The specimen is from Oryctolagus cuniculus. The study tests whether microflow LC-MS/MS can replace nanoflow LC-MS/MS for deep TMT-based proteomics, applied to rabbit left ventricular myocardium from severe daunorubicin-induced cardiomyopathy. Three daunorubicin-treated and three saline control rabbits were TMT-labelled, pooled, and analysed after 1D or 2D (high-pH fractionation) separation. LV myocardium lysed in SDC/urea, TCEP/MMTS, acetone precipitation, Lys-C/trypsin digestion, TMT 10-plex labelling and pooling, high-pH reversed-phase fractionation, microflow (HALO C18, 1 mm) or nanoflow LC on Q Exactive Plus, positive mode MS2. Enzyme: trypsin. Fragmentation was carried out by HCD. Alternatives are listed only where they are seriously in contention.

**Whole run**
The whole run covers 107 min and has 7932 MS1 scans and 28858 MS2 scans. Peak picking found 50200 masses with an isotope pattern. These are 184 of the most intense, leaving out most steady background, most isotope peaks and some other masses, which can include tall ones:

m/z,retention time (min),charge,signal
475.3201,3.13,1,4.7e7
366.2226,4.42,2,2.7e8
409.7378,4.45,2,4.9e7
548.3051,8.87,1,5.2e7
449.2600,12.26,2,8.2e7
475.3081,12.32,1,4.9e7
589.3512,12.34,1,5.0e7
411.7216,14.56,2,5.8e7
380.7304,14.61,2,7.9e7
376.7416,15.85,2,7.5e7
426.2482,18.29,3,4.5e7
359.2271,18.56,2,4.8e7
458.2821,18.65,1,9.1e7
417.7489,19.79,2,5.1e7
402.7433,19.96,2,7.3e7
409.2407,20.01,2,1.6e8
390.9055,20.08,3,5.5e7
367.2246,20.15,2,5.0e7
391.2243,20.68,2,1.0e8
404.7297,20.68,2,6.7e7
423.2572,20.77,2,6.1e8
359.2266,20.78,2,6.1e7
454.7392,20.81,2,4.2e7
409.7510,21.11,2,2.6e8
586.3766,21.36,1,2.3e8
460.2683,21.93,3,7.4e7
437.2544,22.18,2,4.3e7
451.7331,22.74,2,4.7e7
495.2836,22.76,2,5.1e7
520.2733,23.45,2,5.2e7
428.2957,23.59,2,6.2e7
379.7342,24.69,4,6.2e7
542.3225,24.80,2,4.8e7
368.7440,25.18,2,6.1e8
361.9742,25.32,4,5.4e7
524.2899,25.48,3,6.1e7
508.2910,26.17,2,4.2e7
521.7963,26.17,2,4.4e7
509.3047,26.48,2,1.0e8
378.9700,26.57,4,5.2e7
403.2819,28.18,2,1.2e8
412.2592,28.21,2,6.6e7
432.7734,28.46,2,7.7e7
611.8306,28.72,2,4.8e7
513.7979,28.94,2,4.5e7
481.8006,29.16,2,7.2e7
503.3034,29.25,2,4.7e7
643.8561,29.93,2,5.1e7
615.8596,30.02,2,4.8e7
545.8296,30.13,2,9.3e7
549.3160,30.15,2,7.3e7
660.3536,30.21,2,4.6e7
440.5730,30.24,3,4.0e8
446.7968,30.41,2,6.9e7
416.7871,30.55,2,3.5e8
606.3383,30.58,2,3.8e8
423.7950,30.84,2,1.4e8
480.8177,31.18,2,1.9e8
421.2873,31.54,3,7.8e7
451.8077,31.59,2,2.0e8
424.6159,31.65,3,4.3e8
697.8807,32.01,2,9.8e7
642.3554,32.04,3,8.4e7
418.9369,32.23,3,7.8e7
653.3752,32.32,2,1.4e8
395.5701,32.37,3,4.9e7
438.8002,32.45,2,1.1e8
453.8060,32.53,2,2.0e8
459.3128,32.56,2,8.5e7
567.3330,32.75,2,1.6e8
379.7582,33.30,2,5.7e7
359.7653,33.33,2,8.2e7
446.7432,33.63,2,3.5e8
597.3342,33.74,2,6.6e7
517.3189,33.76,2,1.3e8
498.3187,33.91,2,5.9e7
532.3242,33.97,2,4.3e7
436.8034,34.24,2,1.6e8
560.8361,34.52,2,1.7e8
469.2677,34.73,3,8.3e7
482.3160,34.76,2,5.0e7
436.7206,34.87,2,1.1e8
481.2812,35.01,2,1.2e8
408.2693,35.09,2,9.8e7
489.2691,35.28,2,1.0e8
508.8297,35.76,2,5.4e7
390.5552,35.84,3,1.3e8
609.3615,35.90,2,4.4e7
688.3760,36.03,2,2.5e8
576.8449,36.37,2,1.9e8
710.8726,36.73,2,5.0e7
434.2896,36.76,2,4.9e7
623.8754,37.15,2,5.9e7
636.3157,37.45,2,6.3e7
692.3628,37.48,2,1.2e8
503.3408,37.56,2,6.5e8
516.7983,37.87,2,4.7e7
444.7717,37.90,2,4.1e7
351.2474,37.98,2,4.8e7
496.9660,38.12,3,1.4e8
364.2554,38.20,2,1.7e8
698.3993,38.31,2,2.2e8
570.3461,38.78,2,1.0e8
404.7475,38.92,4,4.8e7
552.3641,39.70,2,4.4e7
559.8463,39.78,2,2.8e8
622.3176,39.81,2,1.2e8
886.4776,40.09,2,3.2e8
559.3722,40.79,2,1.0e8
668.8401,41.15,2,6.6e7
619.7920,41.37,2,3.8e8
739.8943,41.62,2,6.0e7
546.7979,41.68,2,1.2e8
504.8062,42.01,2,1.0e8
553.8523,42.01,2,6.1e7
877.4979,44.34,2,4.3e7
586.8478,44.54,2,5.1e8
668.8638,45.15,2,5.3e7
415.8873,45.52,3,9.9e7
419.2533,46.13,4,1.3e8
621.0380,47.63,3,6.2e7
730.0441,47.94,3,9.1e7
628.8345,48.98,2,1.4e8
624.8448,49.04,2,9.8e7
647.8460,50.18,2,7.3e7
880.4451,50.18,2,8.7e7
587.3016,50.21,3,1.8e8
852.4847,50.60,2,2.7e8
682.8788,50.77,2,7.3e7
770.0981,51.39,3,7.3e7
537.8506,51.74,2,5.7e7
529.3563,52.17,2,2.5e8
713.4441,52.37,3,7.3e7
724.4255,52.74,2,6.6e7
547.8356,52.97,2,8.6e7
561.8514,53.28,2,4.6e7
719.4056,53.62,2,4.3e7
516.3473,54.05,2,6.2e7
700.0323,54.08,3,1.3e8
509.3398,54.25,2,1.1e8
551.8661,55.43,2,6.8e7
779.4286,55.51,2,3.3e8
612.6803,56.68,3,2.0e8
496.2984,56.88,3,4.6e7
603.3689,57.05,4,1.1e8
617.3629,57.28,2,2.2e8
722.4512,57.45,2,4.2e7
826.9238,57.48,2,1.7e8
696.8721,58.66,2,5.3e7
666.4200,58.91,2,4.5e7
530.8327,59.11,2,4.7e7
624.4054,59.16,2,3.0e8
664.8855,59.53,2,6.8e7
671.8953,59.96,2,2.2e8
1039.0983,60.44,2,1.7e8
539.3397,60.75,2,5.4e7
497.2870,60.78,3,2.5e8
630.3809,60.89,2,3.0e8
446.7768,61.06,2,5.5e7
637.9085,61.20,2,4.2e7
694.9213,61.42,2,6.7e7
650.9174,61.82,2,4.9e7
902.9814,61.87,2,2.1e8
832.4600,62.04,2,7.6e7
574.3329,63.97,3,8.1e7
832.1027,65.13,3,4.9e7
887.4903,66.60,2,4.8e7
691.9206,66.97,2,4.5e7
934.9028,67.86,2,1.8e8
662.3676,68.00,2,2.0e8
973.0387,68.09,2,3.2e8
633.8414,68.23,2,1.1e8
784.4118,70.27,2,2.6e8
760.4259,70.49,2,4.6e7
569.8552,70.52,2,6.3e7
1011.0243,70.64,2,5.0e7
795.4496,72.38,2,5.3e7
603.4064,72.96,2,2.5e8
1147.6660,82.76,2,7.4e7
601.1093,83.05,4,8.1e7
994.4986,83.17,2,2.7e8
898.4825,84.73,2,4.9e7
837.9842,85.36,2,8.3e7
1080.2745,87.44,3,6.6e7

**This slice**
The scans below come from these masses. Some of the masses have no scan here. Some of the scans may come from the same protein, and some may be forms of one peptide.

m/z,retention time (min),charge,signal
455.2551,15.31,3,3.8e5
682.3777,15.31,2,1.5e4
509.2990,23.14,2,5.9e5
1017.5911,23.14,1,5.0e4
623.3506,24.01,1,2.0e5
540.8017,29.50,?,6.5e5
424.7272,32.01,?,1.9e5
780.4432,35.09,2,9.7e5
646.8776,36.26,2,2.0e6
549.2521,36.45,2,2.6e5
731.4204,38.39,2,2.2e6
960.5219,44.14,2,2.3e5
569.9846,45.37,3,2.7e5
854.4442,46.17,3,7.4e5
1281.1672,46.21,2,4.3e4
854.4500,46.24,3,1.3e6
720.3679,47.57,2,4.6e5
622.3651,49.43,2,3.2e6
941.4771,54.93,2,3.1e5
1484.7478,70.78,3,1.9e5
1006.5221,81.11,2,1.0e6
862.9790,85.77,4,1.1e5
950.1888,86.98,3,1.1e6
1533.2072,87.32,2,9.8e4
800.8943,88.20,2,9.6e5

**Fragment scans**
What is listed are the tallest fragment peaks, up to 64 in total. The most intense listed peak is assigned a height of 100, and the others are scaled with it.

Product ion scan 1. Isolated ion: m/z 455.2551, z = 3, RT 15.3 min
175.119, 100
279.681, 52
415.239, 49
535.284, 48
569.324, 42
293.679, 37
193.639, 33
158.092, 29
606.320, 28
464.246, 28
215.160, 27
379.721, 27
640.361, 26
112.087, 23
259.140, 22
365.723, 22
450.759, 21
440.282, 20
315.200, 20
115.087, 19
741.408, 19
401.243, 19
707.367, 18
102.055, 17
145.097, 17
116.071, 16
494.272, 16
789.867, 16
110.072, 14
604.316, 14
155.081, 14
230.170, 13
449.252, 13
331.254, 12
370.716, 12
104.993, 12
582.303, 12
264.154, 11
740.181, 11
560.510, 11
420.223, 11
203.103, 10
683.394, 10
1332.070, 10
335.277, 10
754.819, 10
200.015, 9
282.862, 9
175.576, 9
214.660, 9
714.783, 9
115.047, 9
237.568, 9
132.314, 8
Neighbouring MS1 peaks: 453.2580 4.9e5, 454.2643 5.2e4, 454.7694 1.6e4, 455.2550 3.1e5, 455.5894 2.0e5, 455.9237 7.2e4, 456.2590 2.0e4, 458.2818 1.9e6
Rank 1: (tmt)-RAEATAASTTR
Confidence: 99%
Protein: Synaptosomal-associated protein 29 (SNAP29, A0A5F9DPY4)
Matched peaks: {"imm(E)": 102.055, "imm(R-17)": 112.087, "y1-17": 158.092, "y1": 175.119, "b1^2": 193.639, "internal-TT": 203.103, "tag ion": 230.170, "y2-17": 259.140, "b3^2": 293.679, "b5-18^2": 370.716, "b5^2": 379.721, "b6^2": 415.239, "b2-17": 440.282, "p-18^3": 449.252, "b7^2": 450.759, "y4": 464.246, "b8^2": 494.272, "y5": 535.284, "b3-17": 569.324, "y6": 606.320, "b4-17": 640.361, "y7": 707.367, "b5-17": 741.408}

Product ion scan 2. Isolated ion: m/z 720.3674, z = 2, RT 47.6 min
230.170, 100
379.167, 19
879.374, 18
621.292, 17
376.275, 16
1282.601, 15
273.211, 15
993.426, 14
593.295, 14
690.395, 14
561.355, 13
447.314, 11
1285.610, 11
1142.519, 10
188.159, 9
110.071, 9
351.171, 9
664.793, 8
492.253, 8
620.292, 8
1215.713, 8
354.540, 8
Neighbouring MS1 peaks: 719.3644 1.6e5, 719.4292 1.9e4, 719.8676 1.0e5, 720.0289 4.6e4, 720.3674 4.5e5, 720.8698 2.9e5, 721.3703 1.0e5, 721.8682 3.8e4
Rank 1: (tmt)-C(mmts)LEEENAK(tmt)
Confidence: 99%
Protein: Desmoplakin (DSP, G1T4V7)
Matched peaks: {"tag ion": 230.170, "a1": 351.171, "y1": 376.275, "b1": 379.167, "y2": 447.314, "b2": 492.253, "y3": 561.355, "a3": 593.295, "b3": 621.292, "y4": 690.395, "b5": 879.374, "b6": 993.426}

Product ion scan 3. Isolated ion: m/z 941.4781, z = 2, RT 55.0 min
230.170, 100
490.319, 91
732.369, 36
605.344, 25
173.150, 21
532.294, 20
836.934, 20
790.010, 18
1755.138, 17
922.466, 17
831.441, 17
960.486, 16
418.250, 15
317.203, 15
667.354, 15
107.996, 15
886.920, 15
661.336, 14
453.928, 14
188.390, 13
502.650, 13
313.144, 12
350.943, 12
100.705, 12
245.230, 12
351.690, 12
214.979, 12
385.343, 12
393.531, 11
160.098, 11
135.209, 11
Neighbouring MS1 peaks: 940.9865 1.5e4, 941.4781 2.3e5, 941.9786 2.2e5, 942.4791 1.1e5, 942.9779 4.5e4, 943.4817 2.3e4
Rank 1: (tmt)-STNEAVEWMN(deam)NK(tmt)
Confidence: 90%
Protein: Heat shock 70 kDa protein 4 (HSPA4, G1SV05)
Matched peaks: {"tag ion": 230.170, "b1": 317.203, "b2": 418.250, "y2": 490.319, "b3": 532.294, "y3": 605.344, "b4": 661.336, "b5": 732.369, "b6": 831.441, "y5": 922.466, "b7": 960.486}

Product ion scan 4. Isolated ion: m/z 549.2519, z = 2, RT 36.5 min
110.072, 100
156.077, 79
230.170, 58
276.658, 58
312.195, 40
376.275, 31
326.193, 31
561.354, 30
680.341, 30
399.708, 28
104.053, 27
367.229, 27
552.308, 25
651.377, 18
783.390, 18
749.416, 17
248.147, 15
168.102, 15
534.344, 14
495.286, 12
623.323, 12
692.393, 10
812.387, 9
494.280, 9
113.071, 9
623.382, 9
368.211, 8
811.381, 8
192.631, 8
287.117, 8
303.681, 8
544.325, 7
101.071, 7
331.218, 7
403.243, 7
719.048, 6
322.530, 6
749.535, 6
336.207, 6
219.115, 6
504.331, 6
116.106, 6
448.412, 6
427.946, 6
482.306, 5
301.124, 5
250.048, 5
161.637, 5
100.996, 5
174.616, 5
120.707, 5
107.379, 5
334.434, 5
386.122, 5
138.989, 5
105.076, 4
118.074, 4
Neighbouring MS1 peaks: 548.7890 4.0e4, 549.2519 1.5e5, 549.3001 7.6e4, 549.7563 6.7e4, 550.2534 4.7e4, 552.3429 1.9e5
Rank 1: (tmt)-TYEGMMH
Confidence: 98%
Protein: Acyl-protein thioesterase 1 (LYPLA1, A0A5F9CDJ4)
Matched peaks: {"imm(M)": 104.053, "imm(H)": 110.072, "y1": 156.077, "tag ion": 230.170, "y2": 287.117, "b1": 331.218, "b2": 494.280, "b3": 623.323, "b4": 680.341, "a5": 783.390, "b5": 811.381}

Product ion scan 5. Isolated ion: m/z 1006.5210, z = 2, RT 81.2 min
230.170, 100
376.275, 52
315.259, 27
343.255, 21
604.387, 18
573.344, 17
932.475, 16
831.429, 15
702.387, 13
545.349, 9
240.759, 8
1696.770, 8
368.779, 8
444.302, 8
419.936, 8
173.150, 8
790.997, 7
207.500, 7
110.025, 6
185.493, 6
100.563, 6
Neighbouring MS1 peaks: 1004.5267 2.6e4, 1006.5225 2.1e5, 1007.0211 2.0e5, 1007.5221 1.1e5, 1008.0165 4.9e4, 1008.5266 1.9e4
Rank 1: (tmt)-LTEEETVC(mmts)LDLDK(tmt)
Confidence: 99%
Protein: Desmoplakin (DSP, G1T4V7)
Matched peaks: {"tag ion": 230.170, "a1": 315.259, "b1": 343.255, "y1": 376.275, "b2": 444.302, "a3": 545.349, "b3": 573.344, "y3": 604.387, "b4": 702.387, "b5": 831.429, "b6": 932.475}

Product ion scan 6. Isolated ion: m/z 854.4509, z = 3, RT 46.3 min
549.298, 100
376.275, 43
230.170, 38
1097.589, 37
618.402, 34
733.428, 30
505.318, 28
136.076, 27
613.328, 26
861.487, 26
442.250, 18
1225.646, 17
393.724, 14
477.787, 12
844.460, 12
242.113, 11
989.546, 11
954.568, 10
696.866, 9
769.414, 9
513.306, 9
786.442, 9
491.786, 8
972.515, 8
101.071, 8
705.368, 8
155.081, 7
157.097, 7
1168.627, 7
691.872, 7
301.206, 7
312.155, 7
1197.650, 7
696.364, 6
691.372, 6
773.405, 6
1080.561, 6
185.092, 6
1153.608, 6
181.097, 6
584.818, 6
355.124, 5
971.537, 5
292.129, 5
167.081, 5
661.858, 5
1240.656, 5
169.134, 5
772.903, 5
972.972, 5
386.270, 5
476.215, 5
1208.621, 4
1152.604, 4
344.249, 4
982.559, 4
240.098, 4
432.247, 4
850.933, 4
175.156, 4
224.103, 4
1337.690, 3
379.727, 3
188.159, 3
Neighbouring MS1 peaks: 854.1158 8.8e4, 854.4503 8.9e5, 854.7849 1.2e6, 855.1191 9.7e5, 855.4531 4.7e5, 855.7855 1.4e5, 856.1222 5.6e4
Rank 1: (tmt)-RQASGGPVDAGPSYQQDLEK(tmt)
Confidence: 99%
Protein: ATP synthase peripheral stalk subunit F6, mitochondrial (ATP5PF, A0A5F9DRC7)
Matched peaks: {"imm(Q)": 101.071, "imm(Y)": 136.076, "internal-GP": 155.081, "internal-PS-28": 157.097, "internal-PS-18": 167.081, "internal-PS": 185.092, "internal-GPS-18": 224.103, "tag ion": 230.170, "internal-GPS": 242.113, "internal-YQ": 292.129, "internal-PVD": 312.155, "y1": 376.275, "b1": 386.270, "b6^2": 393.724, "b7^2": 442.250, "internal-PSYQ": 476.215, "b8^2": 491.786, "y2": 505.318, "b9^2": 549.298, "b10^2": 584.818, "b11^2": 613.328, "y3": 618.402, "b12^2": 661.858, "b13-18^2": 696.364, "b13-18^2 iso1": 696.866, "b13^2": 705.368, "y4": 733.428, "b6-17": 769.414, "b6": 786.442, "y5-17": 844.460, "b15^2": 850.933, "y5": 861.487, "a8": 954.568, "y6-18": 971.537, "y6-17": 972.515, "b8": 982.559, "y6": 989.546, "b9-17": 1080.561, "b9": 1097.589, "y7": 1152.604, "y7 iso1": 1153.608, "b10": 1168.627, "a11": 1197.650, "b11-17": 1208.621, "b11": 1225.646}

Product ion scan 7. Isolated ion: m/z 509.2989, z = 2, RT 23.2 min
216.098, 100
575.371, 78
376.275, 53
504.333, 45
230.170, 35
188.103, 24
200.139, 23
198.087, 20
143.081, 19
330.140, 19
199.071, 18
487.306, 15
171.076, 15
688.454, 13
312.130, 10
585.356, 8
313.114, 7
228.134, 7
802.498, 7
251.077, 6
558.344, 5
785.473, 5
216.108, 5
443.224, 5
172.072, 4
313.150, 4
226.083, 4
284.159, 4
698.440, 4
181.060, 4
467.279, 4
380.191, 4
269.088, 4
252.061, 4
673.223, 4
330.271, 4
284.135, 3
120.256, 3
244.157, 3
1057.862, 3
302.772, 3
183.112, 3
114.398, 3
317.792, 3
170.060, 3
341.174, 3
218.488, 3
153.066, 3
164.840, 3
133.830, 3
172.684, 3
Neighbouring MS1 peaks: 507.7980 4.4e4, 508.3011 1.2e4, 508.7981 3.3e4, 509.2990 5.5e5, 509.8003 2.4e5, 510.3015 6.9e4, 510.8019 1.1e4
Rank 1: NTNIAQK(tmt)
Confidence: 99%
Protein: Desmoplakin (DSP, G1T4V7)
Matched peaks: {"a2": 188.103, "b2-18": 198.087, "b2-17": 199.071, "internal-NI-28": 200.139, "b2": 216.098, "internal-NI": 228.134, "tag ion": 230.170, "b3-18": 312.130, "b3-17": 313.114, "b3": 330.140, "y1": 376.275, "b4": 443.224, "y2-17": 487.306, "y2": 504.333, "y3-17": 558.344, "y3": 575.371, "y4": 688.454, "y5-17": 785.473, "y5": 802.498}

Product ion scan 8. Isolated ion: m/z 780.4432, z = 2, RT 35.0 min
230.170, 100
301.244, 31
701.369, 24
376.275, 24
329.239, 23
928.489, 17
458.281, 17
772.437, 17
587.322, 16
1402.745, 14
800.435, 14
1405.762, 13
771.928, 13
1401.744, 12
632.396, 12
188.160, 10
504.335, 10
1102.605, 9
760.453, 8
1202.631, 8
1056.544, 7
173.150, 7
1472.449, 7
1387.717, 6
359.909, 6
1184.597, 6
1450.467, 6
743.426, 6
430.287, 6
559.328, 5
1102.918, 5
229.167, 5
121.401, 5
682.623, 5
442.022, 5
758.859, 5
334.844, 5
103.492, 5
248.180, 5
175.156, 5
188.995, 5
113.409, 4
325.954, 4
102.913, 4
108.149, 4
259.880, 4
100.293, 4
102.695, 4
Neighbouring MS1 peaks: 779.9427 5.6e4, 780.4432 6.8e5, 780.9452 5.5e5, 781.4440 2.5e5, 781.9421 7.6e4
Rank 1: (tmt)-VEENVQQQK(tmt)
Confidence: 99%
Protein: Desmoplakin (DSP, G1T4V7)
Matched peaks: {"tag ion": 230.170, "a1": 301.244, "b1": 329.239, "y1": 376.275, "a2": 430.287, "b2": 458.281, "y2": 504.335, "a3": 559.328, "b3": 587.322, "y3": 632.396, "b4": 701.369, "y4-17": 743.426, "y4": 760.453, "p-17^2": 771.928, "a5": 772.437, "b5": 800.435, "b6": 928.489, "b7": 1056.544, "y7": 1102.605, "b8": 1184.597}

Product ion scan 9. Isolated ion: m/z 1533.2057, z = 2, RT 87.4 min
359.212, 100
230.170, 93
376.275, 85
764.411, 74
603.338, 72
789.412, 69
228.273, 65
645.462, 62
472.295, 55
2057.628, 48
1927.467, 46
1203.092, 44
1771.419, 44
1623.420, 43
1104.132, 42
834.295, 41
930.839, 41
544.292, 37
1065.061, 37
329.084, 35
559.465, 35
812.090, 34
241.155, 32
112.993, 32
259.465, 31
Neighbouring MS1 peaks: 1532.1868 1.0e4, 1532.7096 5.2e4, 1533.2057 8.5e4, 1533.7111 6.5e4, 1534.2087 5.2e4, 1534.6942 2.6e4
Rank 1: (tmt)-EIMWINDC(mmts)EEEELLYDWSDK(tmt) isolated at M+1
Confidence: 85%
Alternatives: (tmt)-EIMWIN(deam)DC(mmts)EEEELLYDWSDK(tmt), 5%
The 1 Da shift has two readings: isotope or deamidation.
Protein: Desmoplakin (DSP, G1T4V7)
Matched peaks (first sequence): {"tag ion": 230.170, "b1": 359.212, "y1": 376.275, "b2": 472.295, "internal-IMWI": 544.292, "b3": 603.338, "y4": 764.411, "b4": 789.412}

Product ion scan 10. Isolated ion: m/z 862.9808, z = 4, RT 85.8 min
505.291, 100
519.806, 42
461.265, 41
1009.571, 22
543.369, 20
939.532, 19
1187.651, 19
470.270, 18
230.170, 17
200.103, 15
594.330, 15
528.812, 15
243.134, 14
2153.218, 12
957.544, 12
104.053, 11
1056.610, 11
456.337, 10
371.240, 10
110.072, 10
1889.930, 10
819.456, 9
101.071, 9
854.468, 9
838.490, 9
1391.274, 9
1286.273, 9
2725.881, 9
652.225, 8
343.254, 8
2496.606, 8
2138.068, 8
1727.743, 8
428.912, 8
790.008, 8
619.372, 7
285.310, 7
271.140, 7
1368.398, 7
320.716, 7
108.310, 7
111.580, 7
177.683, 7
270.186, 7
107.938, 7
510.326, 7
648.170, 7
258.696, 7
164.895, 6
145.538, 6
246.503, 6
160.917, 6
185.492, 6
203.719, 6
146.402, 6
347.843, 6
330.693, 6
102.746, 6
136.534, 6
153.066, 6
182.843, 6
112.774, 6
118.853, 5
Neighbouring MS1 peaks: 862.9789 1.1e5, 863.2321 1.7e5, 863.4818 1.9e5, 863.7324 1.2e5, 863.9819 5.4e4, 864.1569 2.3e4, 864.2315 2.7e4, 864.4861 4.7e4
Rank 1: (tmt)-LISPESTVMLLEAQAATGGIIDPHRNEK(tmt)
Confidence: 90%
Protein: Desmoplakin (DSP, G1T4V7)
Matched peaks: {"imm(Q)": 101.071, "imm(M)": 104.053, "imm(H)": 110.072, "tag ion": 230.170, "internal-AQA": 271.140, "b1": 343.254, "b2": 456.337, "y6^2": 505.291, "b3": 543.369, "b6-18": 838.490, "y14^2": 854.468, "b7-18": 939.532, "b7": 957.544, "y6": 1009.571, "b8": 1056.610, "b9": 1187.651}

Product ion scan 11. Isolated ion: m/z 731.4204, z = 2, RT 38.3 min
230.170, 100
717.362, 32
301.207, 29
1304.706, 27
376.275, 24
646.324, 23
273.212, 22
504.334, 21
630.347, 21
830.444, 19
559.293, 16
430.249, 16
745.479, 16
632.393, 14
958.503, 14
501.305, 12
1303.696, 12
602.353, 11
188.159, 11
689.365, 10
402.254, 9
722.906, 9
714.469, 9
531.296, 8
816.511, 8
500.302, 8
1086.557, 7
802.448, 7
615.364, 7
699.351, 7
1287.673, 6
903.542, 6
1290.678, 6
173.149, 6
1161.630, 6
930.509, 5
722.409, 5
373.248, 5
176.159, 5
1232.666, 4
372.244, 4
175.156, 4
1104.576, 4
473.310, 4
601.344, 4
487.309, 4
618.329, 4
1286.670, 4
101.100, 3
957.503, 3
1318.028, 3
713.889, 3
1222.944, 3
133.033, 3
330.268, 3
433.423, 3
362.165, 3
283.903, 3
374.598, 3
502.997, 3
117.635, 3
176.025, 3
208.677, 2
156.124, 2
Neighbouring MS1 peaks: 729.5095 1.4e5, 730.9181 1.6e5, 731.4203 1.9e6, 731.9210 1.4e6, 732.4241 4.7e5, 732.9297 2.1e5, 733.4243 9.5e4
Rank 1: (tmt)-AEESALQQK(tmt)
Confidence: 99%
Protein: Desmoplakin (DSP, G1T4V7)
Matched peaks: {"tag ion": 230.170, "a1": 273.212, "b1": 301.207, "y1": 376.275, "a2": 402.254, "b2": 430.249, "y2-17": 487.309, "y2": 504.334, "a3": 531.296, "b3": 559.293, "y3-17": 615.364, "a4": 618.329, "y3": 632.393, "b4": 646.324, "a5": 689.365, "b5-18": 699.351, "b5": 717.362, "p-18^2": 722.409, "p-17^2": 722.906, "y4": 745.479, "a6": 802.448, "y5": 816.511, "b6": 830.444, "y6": 903.542, "a7": 930.509, "b7": 958.503, "b8": 1086.557, "y8": 1161.630}

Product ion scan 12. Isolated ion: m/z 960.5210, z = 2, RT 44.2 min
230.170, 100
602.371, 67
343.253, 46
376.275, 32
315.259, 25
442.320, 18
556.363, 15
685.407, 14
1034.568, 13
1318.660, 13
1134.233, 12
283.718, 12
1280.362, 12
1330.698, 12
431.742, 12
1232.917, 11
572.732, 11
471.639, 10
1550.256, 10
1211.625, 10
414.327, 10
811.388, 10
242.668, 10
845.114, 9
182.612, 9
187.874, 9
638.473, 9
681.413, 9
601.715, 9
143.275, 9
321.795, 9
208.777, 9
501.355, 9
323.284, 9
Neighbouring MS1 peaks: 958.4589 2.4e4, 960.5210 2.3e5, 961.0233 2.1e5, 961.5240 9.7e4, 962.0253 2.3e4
Rank 1: (tmt)-IVNENSTTTEPEK(tmt)
Confidence: 99%
Protein: non-specific serine/threonine protein kinase (SLK, G1SIX1)
Matched peaks: {"tag ion": 230.170, "a1": 315.259, "b1": 343.253, "y1": 376.275, "a2": 414.327, "b2": 442.320, "b3": 556.363, "y3": 602.371, "b4": 685.407, "y7": 1034.568, "b10": 1318.660}

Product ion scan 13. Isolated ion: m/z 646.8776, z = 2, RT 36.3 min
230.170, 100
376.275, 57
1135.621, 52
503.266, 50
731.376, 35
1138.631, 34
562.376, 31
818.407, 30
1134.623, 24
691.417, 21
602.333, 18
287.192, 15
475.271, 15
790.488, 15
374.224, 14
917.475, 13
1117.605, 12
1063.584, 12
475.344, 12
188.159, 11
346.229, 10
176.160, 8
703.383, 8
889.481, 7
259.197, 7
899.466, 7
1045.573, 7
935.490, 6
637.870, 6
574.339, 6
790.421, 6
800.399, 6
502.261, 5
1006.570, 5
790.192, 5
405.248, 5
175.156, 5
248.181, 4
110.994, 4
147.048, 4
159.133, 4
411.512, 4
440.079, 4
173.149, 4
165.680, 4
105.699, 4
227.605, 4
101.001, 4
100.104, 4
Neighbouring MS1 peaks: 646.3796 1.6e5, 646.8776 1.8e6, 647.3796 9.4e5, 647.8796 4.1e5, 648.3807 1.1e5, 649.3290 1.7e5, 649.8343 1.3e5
Rank 1: (tmt)-GSEVESVK(tmt)
Confidence: 99%
Protein: cAMP-dependent protein kinase catalytic subunit beta (PRKACB, A0A5F9CSP7)
Matched peaks: {"tag ion": 230.170, "a1": 259.197, "b1": 287.192, "a2": 346.229, "b2": 374.224, "y1": 376.275, "a3": 475.271, "y2": 475.344, "b3": 503.266, "y3": 562.376, "a4": 574.339, "b4": 602.333, "p-18^2": 637.870, "y4": 691.417, "a5": 703.383, "b5": 731.376, "y5": 790.488, "b6-18": 800.399, "b6": 818.407, "a7": 889.481, "b7-18": 899.466, "b7": 917.475, "y7": 1006.570}

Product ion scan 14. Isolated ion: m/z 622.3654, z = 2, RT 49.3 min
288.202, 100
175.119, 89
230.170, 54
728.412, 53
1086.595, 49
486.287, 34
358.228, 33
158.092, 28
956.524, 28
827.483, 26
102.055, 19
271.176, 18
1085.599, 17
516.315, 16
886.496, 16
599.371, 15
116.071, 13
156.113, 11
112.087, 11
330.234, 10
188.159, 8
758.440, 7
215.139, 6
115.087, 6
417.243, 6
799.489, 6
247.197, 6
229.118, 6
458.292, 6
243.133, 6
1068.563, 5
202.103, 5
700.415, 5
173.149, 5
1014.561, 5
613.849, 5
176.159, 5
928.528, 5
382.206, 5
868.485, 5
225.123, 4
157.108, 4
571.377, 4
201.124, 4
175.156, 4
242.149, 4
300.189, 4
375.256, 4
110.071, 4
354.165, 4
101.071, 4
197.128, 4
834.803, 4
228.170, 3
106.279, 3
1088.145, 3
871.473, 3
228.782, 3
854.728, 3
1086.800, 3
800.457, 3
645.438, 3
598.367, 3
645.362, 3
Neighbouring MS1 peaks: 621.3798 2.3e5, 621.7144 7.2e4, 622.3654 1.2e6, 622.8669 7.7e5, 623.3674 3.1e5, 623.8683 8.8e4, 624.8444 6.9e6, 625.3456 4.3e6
Rank 1: (tmt)-QQLEVELR
Confidence: 99%
Protein: Desmoplakin (DSP, G1T4V7)
Matched peaks: {"imm(Q)": 101.071, "imm(E)": 102.055, "imm(R-17)": 112.087, "y1-18": 157.108, "y1-17": 158.092, "y1": 175.119, "internal-EV-28": 201.124, "internal-LE-28": 215.139, "internal-LE-18": 225.123, "internal-EV": 229.118, "tag ion": 230.170, "internal-QL": 242.149, "internal-LE": 243.133, "y2-17": 271.176, "y2": 288.202, "a1": 330.234, "b1": 358.228, "y3": 417.243, "a2": 458.292, "b2": 486.287, "y4": 516.315, "a3": 571.377, "b3": 599.371, "p-17^2": 613.849, "y5": 645.362, "a4": 700.415, "b4": 728.412, "y6": 758.440, "a5": 799.489, "b5": 827.483, "y7-18": 868.485, "y7": 886.496, "a6": 928.528, "b6": 956.524}

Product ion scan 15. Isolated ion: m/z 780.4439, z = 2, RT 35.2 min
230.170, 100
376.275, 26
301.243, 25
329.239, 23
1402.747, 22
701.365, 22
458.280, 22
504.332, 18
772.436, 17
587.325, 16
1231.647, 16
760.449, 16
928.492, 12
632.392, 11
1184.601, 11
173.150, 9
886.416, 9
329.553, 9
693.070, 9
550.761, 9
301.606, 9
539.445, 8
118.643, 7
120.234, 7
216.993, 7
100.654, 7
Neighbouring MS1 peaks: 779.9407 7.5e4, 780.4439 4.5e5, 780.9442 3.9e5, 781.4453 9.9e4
Same precursor as scan 8 and at about the same time. Recurring here: scan 8's b3, b4, b6, b8, y1, y2, y3 and y4.
Rank 1: (tmt)-VEENVQQQK(tmt)
Confidence: 99%
Protein: Desmoplakin (DSP, G1T4V7)
Matched peaks: {"tag ion": 230.170, "a1": 301.243, "b1": 329.239, "y1": 376.275, "b2": 458.280, "y2": 504.332, "b3": 587.325, "y3": 632.392, "b4": 701.365, "y4": 760.449, "b6": 928.492, "b8": 1184.601, "y8": 1231.647}

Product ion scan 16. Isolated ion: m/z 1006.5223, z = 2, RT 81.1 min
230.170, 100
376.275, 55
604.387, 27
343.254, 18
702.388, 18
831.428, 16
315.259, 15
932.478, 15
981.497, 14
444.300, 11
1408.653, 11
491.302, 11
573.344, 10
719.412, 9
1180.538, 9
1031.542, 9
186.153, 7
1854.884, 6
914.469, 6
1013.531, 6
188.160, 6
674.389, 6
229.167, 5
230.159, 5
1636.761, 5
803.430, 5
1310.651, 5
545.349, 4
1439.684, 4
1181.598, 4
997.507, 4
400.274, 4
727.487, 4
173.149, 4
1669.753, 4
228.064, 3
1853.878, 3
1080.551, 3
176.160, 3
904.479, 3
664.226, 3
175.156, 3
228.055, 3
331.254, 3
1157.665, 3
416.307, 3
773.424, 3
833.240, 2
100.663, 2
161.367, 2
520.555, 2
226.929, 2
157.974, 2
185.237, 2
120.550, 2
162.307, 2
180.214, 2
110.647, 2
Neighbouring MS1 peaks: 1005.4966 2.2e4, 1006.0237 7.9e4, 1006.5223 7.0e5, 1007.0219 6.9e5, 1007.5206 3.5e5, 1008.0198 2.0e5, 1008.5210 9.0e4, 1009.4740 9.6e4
Same precursor as scan 5 and at about the same time. The peaks in common include that scan's b1, b2, b3, b4, b5, b6, y1 and y3.
Rank 1: (tmt)-LTEEETVC(mmts)LDLDK(tmt)
Confidence: 99%
Protein: Desmoplakin (DSP, G1T4V7)
Matched peaks: {"tag ion": 230.170, "a1": 315.259, "b1": 343.254, "y1": 376.275, "a2": 416.307, "b2": 444.300, "y2": 491.302, "a3": 545.349, "b3": 573.344, "y3": 604.387, "a4": 674.389, "b4": 702.388, "y4": 719.412, "a5": 803.430, "b5": 831.428, "a6": 904.479, "b6-18": 914.469, "b6": 932.478, "y6": 981.497, "p-18^2": 997.507, "b7-18": 1013.531, "b7": 1031.542, "y7": 1080.551, "b8": 1180.538, "y8": 1181.598, "y9": 1310.651, "b10": 1408.653, "y10": 1439.684, "b12": 1636.761}

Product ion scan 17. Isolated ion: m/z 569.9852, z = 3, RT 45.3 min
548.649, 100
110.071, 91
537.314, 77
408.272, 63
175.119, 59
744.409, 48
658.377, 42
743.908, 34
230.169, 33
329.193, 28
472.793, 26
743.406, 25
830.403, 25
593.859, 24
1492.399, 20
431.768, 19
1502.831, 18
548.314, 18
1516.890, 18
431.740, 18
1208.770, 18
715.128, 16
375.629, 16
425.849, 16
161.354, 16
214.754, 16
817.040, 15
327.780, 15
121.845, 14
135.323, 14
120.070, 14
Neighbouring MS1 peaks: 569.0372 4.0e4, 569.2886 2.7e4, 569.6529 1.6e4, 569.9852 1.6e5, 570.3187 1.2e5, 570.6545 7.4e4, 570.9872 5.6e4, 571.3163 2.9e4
Rank 1: (tmt)-K(tmt)LDEELEAM(ox)R
Confidence: 85%
Protein: Desmoplakin (DSP, G1T4V7)
Matched peaks: {"y1": 175.119, "tag ion": 230.169, "y3-64": 329.193, "b3^2": 408.272, "b4^2": 472.793, "b5^2": 537.314, "p-64^3": 548.649, "b6^2": 593.859, "b7^2": 658.377}

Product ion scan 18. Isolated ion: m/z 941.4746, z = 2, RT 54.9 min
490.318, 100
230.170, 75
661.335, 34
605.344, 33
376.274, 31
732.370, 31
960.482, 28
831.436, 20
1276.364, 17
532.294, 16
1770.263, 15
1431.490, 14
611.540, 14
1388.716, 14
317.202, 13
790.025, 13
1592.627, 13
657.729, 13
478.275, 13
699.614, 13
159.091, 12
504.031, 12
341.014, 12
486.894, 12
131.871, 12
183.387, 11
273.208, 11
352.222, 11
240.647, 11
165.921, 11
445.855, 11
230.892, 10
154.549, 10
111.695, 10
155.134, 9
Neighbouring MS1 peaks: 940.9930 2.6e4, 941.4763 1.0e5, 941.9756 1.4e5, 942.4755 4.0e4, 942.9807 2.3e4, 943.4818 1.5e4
The same precursor as scan 3 and at about the same time. The peaks in common include that scan's b1, b3, b4, b5, b6, b7, y2 and y3.
Rank 1: (tmt)-STNEAVEWMN(deam)NK(tmt)
Confidence: 90%
Protein: Heat shock 70 kDa protein 4 (HSPA4, G1SV05)
Matched peaks: {"imm(W)": 159.091, "tag ion": 230.170, "b1": 317.202, "y1": 376.274, "y2": 490.318, "b3": 532.294, "y3": 605.344, "b4": 661.335, "b5": 732.370, "b6": 831.436, "b7": 960.482}

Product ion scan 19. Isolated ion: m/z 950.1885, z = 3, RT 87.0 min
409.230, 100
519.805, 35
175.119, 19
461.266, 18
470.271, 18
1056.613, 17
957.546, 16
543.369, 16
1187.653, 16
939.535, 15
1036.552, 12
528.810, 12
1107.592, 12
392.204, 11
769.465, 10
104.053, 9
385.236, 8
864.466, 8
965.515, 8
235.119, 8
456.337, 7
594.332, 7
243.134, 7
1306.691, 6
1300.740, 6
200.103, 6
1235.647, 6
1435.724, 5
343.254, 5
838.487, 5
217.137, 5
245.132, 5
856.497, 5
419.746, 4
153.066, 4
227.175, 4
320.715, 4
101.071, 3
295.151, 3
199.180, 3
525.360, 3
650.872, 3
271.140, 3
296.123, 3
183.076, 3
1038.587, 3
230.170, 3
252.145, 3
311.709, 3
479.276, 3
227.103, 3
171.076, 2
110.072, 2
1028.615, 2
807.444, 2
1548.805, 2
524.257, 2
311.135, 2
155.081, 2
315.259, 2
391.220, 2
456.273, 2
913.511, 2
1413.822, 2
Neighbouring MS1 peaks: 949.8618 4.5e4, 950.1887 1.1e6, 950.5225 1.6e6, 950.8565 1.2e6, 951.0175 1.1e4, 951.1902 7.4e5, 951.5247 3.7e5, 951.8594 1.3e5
Relative to scan 10, the neutral mass is about 600.35 Da lighter. Shared peaks include scan 10's b1, b2, b3, b7, b8 and b9. Shifted by that mass: scan 10's y6 to 409.230 (y3 here).
Rank 1: (tmt)-LISPESTVMLLEAQAATGGIIDPHR
Confidence: 99%
Protein: Desmoplakin (DSP, G1T4V7)
Matched peaks: {"imm(Q)": 101.071, "imm(M)": 104.053, "imm(H)": 110.072, "y1": 175.119, "internal-LL-28": 199.180, "internal-AQ": 200.103, "internal-ML-28": 217.137, "internal-PE": 227.103, "internal-LL": 227.175, "tag ion": 230.170, "internal-PH": 235.119, "internal-LE": 243.134, "internal-ML": 245.132, "internal-AQA": 271.140, "y2-17": 295.151, "a1": 315.259, "b1": 343.254, "y3-18": 391.220, "y3-17": 392.204, "y3": 409.230, "b2": 456.337, "y4": 524.257, "b3-18": 525.360, "b3": 543.369, "b5": 769.465, "y7": 807.444, "b6-18": 838.487, "b6": 856.497, "y8": 864.466, "b7-18": 939.535, "b7": 957.546, "y9": 965.515, "a8": 1028.615, "y10": 1036.552, "b8": 1056.613, "y11": 1107.592, "b9": 1187.653, "y12": 1235.647, "b10": 1300.740, "y13": 1306.691, "b11": 1413.822, "y14": 1435.724, "y15": 1548.805}

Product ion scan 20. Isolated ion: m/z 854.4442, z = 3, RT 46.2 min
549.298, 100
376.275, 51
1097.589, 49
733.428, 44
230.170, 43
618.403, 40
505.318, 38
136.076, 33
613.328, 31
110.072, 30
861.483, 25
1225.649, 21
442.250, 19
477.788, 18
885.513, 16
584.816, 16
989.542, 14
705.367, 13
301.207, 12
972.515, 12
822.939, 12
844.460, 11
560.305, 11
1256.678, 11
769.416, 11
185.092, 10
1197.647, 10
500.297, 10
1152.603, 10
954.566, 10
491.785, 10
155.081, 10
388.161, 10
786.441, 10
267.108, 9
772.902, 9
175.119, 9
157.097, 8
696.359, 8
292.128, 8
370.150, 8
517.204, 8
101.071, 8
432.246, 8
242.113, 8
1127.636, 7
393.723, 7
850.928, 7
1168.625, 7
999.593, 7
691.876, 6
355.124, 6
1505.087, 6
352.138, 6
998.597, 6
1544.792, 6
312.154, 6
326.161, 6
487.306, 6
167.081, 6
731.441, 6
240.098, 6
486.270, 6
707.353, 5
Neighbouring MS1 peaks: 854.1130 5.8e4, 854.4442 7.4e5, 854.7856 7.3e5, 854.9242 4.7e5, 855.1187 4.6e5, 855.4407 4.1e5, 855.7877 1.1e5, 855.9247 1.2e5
Same precursor as scan 6 and at about the same time. Recurring here: scan 6's b15^2, y1, y2, y3, y4, y5, y6 and y7.
Rank 1: (tmt)-RQASGGPVDAGPSYQQDLEK(tmt)
Confidence: 90%
Protein: ATP synthase peripheral stalk subunit F6, mitochondrial (ATP5PF, A0A5F9DRC7)
Matched peaks: {"imm(Q)": 101.071, "imm(Y)": 136.076, "internal-GP": 155.081, "internal-PS-28": 157.097, "internal-PS-18": 167.081, "internal-PS": 185.092, "tag ion": 230.170, "internal-GPS": 242.113, "internal-YQ": 292.128, "internal-PVD": 312.154, "y1": 376.275, "b6^2": 393.723, "b7^2": 442.250, "y6-18^2": 486.270, "y2-18": 487.306, "b8^2": 491.785, "y2": 505.318, "b9^2": 549.298, "b10^2": 584.816, "b11^2": 613.328, "y3": 618.403, "b13-18^2": 696.359, "b13^2": 705.367, "y4": 733.428, "b6-17": 769.416, "b6": 786.441, "y5-17": 844.460, "b15^2": 850.928, "y5": 861.483, "y6-17": 972.515, "y6": 989.542, "b9": 1097.589, "y7": 1152.603, "b10": 1168.625, "a11": 1197.647, "b11": 1225.649}

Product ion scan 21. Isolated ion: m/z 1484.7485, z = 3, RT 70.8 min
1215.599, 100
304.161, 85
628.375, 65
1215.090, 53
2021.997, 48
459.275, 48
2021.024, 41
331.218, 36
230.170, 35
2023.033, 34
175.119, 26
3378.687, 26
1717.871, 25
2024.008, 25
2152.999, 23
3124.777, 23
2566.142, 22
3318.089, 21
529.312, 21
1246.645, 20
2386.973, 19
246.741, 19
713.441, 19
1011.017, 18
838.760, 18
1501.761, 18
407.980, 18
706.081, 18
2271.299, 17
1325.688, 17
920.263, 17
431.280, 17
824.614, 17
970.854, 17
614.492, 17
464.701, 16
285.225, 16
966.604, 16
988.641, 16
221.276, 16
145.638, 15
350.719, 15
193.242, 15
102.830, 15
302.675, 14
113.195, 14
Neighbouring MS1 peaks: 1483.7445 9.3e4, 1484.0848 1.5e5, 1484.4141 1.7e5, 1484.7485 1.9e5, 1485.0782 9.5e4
Rank 1: not identified

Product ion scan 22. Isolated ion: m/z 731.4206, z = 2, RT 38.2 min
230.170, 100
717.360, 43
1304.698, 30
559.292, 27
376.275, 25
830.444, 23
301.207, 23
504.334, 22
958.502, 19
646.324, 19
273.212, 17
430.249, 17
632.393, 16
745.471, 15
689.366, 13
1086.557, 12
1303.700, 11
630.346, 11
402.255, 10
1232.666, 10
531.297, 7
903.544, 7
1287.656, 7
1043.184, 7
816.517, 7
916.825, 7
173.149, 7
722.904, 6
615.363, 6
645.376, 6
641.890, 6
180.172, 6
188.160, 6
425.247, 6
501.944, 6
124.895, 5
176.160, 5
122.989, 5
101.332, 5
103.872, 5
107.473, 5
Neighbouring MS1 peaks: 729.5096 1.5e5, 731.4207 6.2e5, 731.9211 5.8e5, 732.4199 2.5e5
Same precursor as scan 11 and at about the same time. Shared peaks include scan 11's b7, b8, y1, y2, y3, y4, y5 and y6.
Rank 1: (tmt)-AEESALQQK(tmt)
Confidence: 99%
Protein: Desmoplakin (DSP, G1T4V7)
Matched peaks: {"tag ion": 230.170, "a1": 273.212, "b1": 301.207, "y1": 376.275, "a2": 402.255, "b2": 430.249, "y2": 504.334, "a3": 531.297, "b3": 559.292, "y3-17": 615.363, "y3": 632.393, "b4": 646.324, "a5": 689.366, "b5": 717.360, "p-17^2": 722.904, "y4": 745.471, "y5": 816.517, "b6": 830.444, "y6": 903.544, "b7": 958.502, "b8": 1086.557}

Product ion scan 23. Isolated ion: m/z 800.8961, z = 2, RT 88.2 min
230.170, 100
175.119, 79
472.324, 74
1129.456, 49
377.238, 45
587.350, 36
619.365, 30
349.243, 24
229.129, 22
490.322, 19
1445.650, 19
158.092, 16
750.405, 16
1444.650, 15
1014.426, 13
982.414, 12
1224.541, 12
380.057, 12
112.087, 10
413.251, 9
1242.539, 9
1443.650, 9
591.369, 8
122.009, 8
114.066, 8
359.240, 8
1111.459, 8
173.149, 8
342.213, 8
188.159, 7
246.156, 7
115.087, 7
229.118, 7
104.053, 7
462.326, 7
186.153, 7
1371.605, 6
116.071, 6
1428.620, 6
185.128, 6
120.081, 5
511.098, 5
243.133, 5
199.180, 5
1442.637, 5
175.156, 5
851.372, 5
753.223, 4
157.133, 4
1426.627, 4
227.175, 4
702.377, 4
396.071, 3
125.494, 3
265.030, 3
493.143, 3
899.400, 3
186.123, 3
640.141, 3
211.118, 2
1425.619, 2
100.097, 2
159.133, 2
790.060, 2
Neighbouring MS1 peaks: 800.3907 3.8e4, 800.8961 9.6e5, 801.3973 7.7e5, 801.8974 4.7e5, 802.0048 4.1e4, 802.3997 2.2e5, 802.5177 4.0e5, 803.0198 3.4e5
Rank 1: (tmt)-FLEMC(mmts)DDLLAR
Confidence: 90%
Protein: Heat shock 70 kDa protein 4 (HSPA4, G1SV05)
Matched peaks: {"imm(M)": 104.053, "imm(R-17)": 112.087, "imm(F)": 120.081, "internal-LA-28": 157.133, "y1-17": 158.092, "y1": 175.119, "internal-LA": 185.128, "internal-LL-28": 199.180, "internal-LL": 227.175, "internal-DL": 229.118, "y2-17": 229.129, "tag ion": 230.170, "internal-LE": 243.133, "y2": 246.156, "internal-C(mmts)D": 265.030, "y3-17": 342.213, "a1": 349.243, "y3": 359.240, "b1": 377.238, "internal-C(mmts)DD": 380.057, "internal-MC(mmts)D": 396.071, "a2": 462.326, "y4": 472.324, "b2": 490.322, "internal-C(mmts)DDL": 493.143, "internal-MC(mmts)DD": 511.098, "y5": 587.350, "a3": 591.369, "b3": 619.365, "y6": 702.377, "b4": 750.405, "y7": 851.372, "b5": 899.400, "y8": 982.414, "b6": 1014.426, "y9": 1111.459, "b7": 1129.456, "y10": 1224.541, "b8": 1242.539}

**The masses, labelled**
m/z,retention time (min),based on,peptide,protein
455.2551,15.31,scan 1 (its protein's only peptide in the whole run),(tmt)-RAEATAASTTR,SNAP29 (rests on one peptide)
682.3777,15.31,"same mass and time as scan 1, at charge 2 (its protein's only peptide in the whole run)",(tmt)-RAEATAASTTR,SNAP29 (rests on one peptide)
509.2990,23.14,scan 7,NTNIAQK(tmt),DSP
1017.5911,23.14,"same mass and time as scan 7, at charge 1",NTNIAQK(tmt),DSP
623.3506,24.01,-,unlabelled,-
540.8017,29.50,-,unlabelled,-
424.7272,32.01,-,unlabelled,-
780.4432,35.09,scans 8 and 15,(tmt)-VEENVQQQK(tmt),DSP
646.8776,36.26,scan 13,(tmt)-GSEVESVK(tmt),PRKACB
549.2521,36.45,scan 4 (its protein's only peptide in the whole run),(tmt)-TYEGMMH,LYPLA1 (rests on one peptide)
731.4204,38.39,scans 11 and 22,(tmt)-AEESALQQK(tmt),DSP
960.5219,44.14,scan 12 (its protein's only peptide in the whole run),(tmt)-IVNENSTTTEPEK(tmt),SLK (rests on one peptide)
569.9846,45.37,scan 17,(tmt)-K(tmt)LDEELEAM(ox)R,DSP
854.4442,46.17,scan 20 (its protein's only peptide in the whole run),(tmt)-RQASGGPVDAGPSYQQDLEK(tmt),ATP5PF (rests on one peptide)
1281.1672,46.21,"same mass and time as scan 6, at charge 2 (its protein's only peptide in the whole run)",(tmt)-RQASGGPVDAGPSYQQDLEK(tmt),ATP5PF (rests on one peptide)
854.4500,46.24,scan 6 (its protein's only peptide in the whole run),(tmt)-RQASGGPVDAGPSYQQDLEK(tmt),ATP5PF (rests on one peptide)
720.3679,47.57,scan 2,(tmt)-C(mmts)LEEENAK(tmt),DSP
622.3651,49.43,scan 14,(tmt)-QQLEVELR,DSP
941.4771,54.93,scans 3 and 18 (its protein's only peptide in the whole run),(tmt)-STNEAVEWMN(deam)NK(tmt),HSPA4 (rests on one peptide)
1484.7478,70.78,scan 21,unlabelled,-
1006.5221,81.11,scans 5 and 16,(tmt)-LTEEETVC(mmts)LDLDK(tmt),DSP
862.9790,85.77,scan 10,(tmt)-LISPESTVMLLEAQAATGGIIDPHRNEK(tmt),DSP
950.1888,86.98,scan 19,(tmt)-LISPESTVMLLEAQAATGGIIDPHR,DSP
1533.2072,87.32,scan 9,(tmt)-EIMWINDC(mmts)EEEELLYDWSDK(tmt) isolated at M+1,DSP
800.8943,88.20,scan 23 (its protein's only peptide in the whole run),(tmt)-FLEMC(mmts)DDLLAR,HSPA4 (rests on one peptide)

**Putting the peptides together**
- Scans 2, 5, 7, 8, 9, 10, 11, 14, 15, 16, 17, 19 and 22: 10 peptides of Desmoplakin (DSP, G1T4V7). These scans cover residues 221-247, 730-742, 1209-1217, 1365-1373, 1384-1391, 1438-1445, 1532-1541 and 1978-2005 of its 2814 residues.
- Scans 3, 18 and 23: 2 peptides of Heat shock 70 kDa protein 4 (HSPA4, G1SV05). These scans cover residues 303-313 and 734-745 of its 837 residues.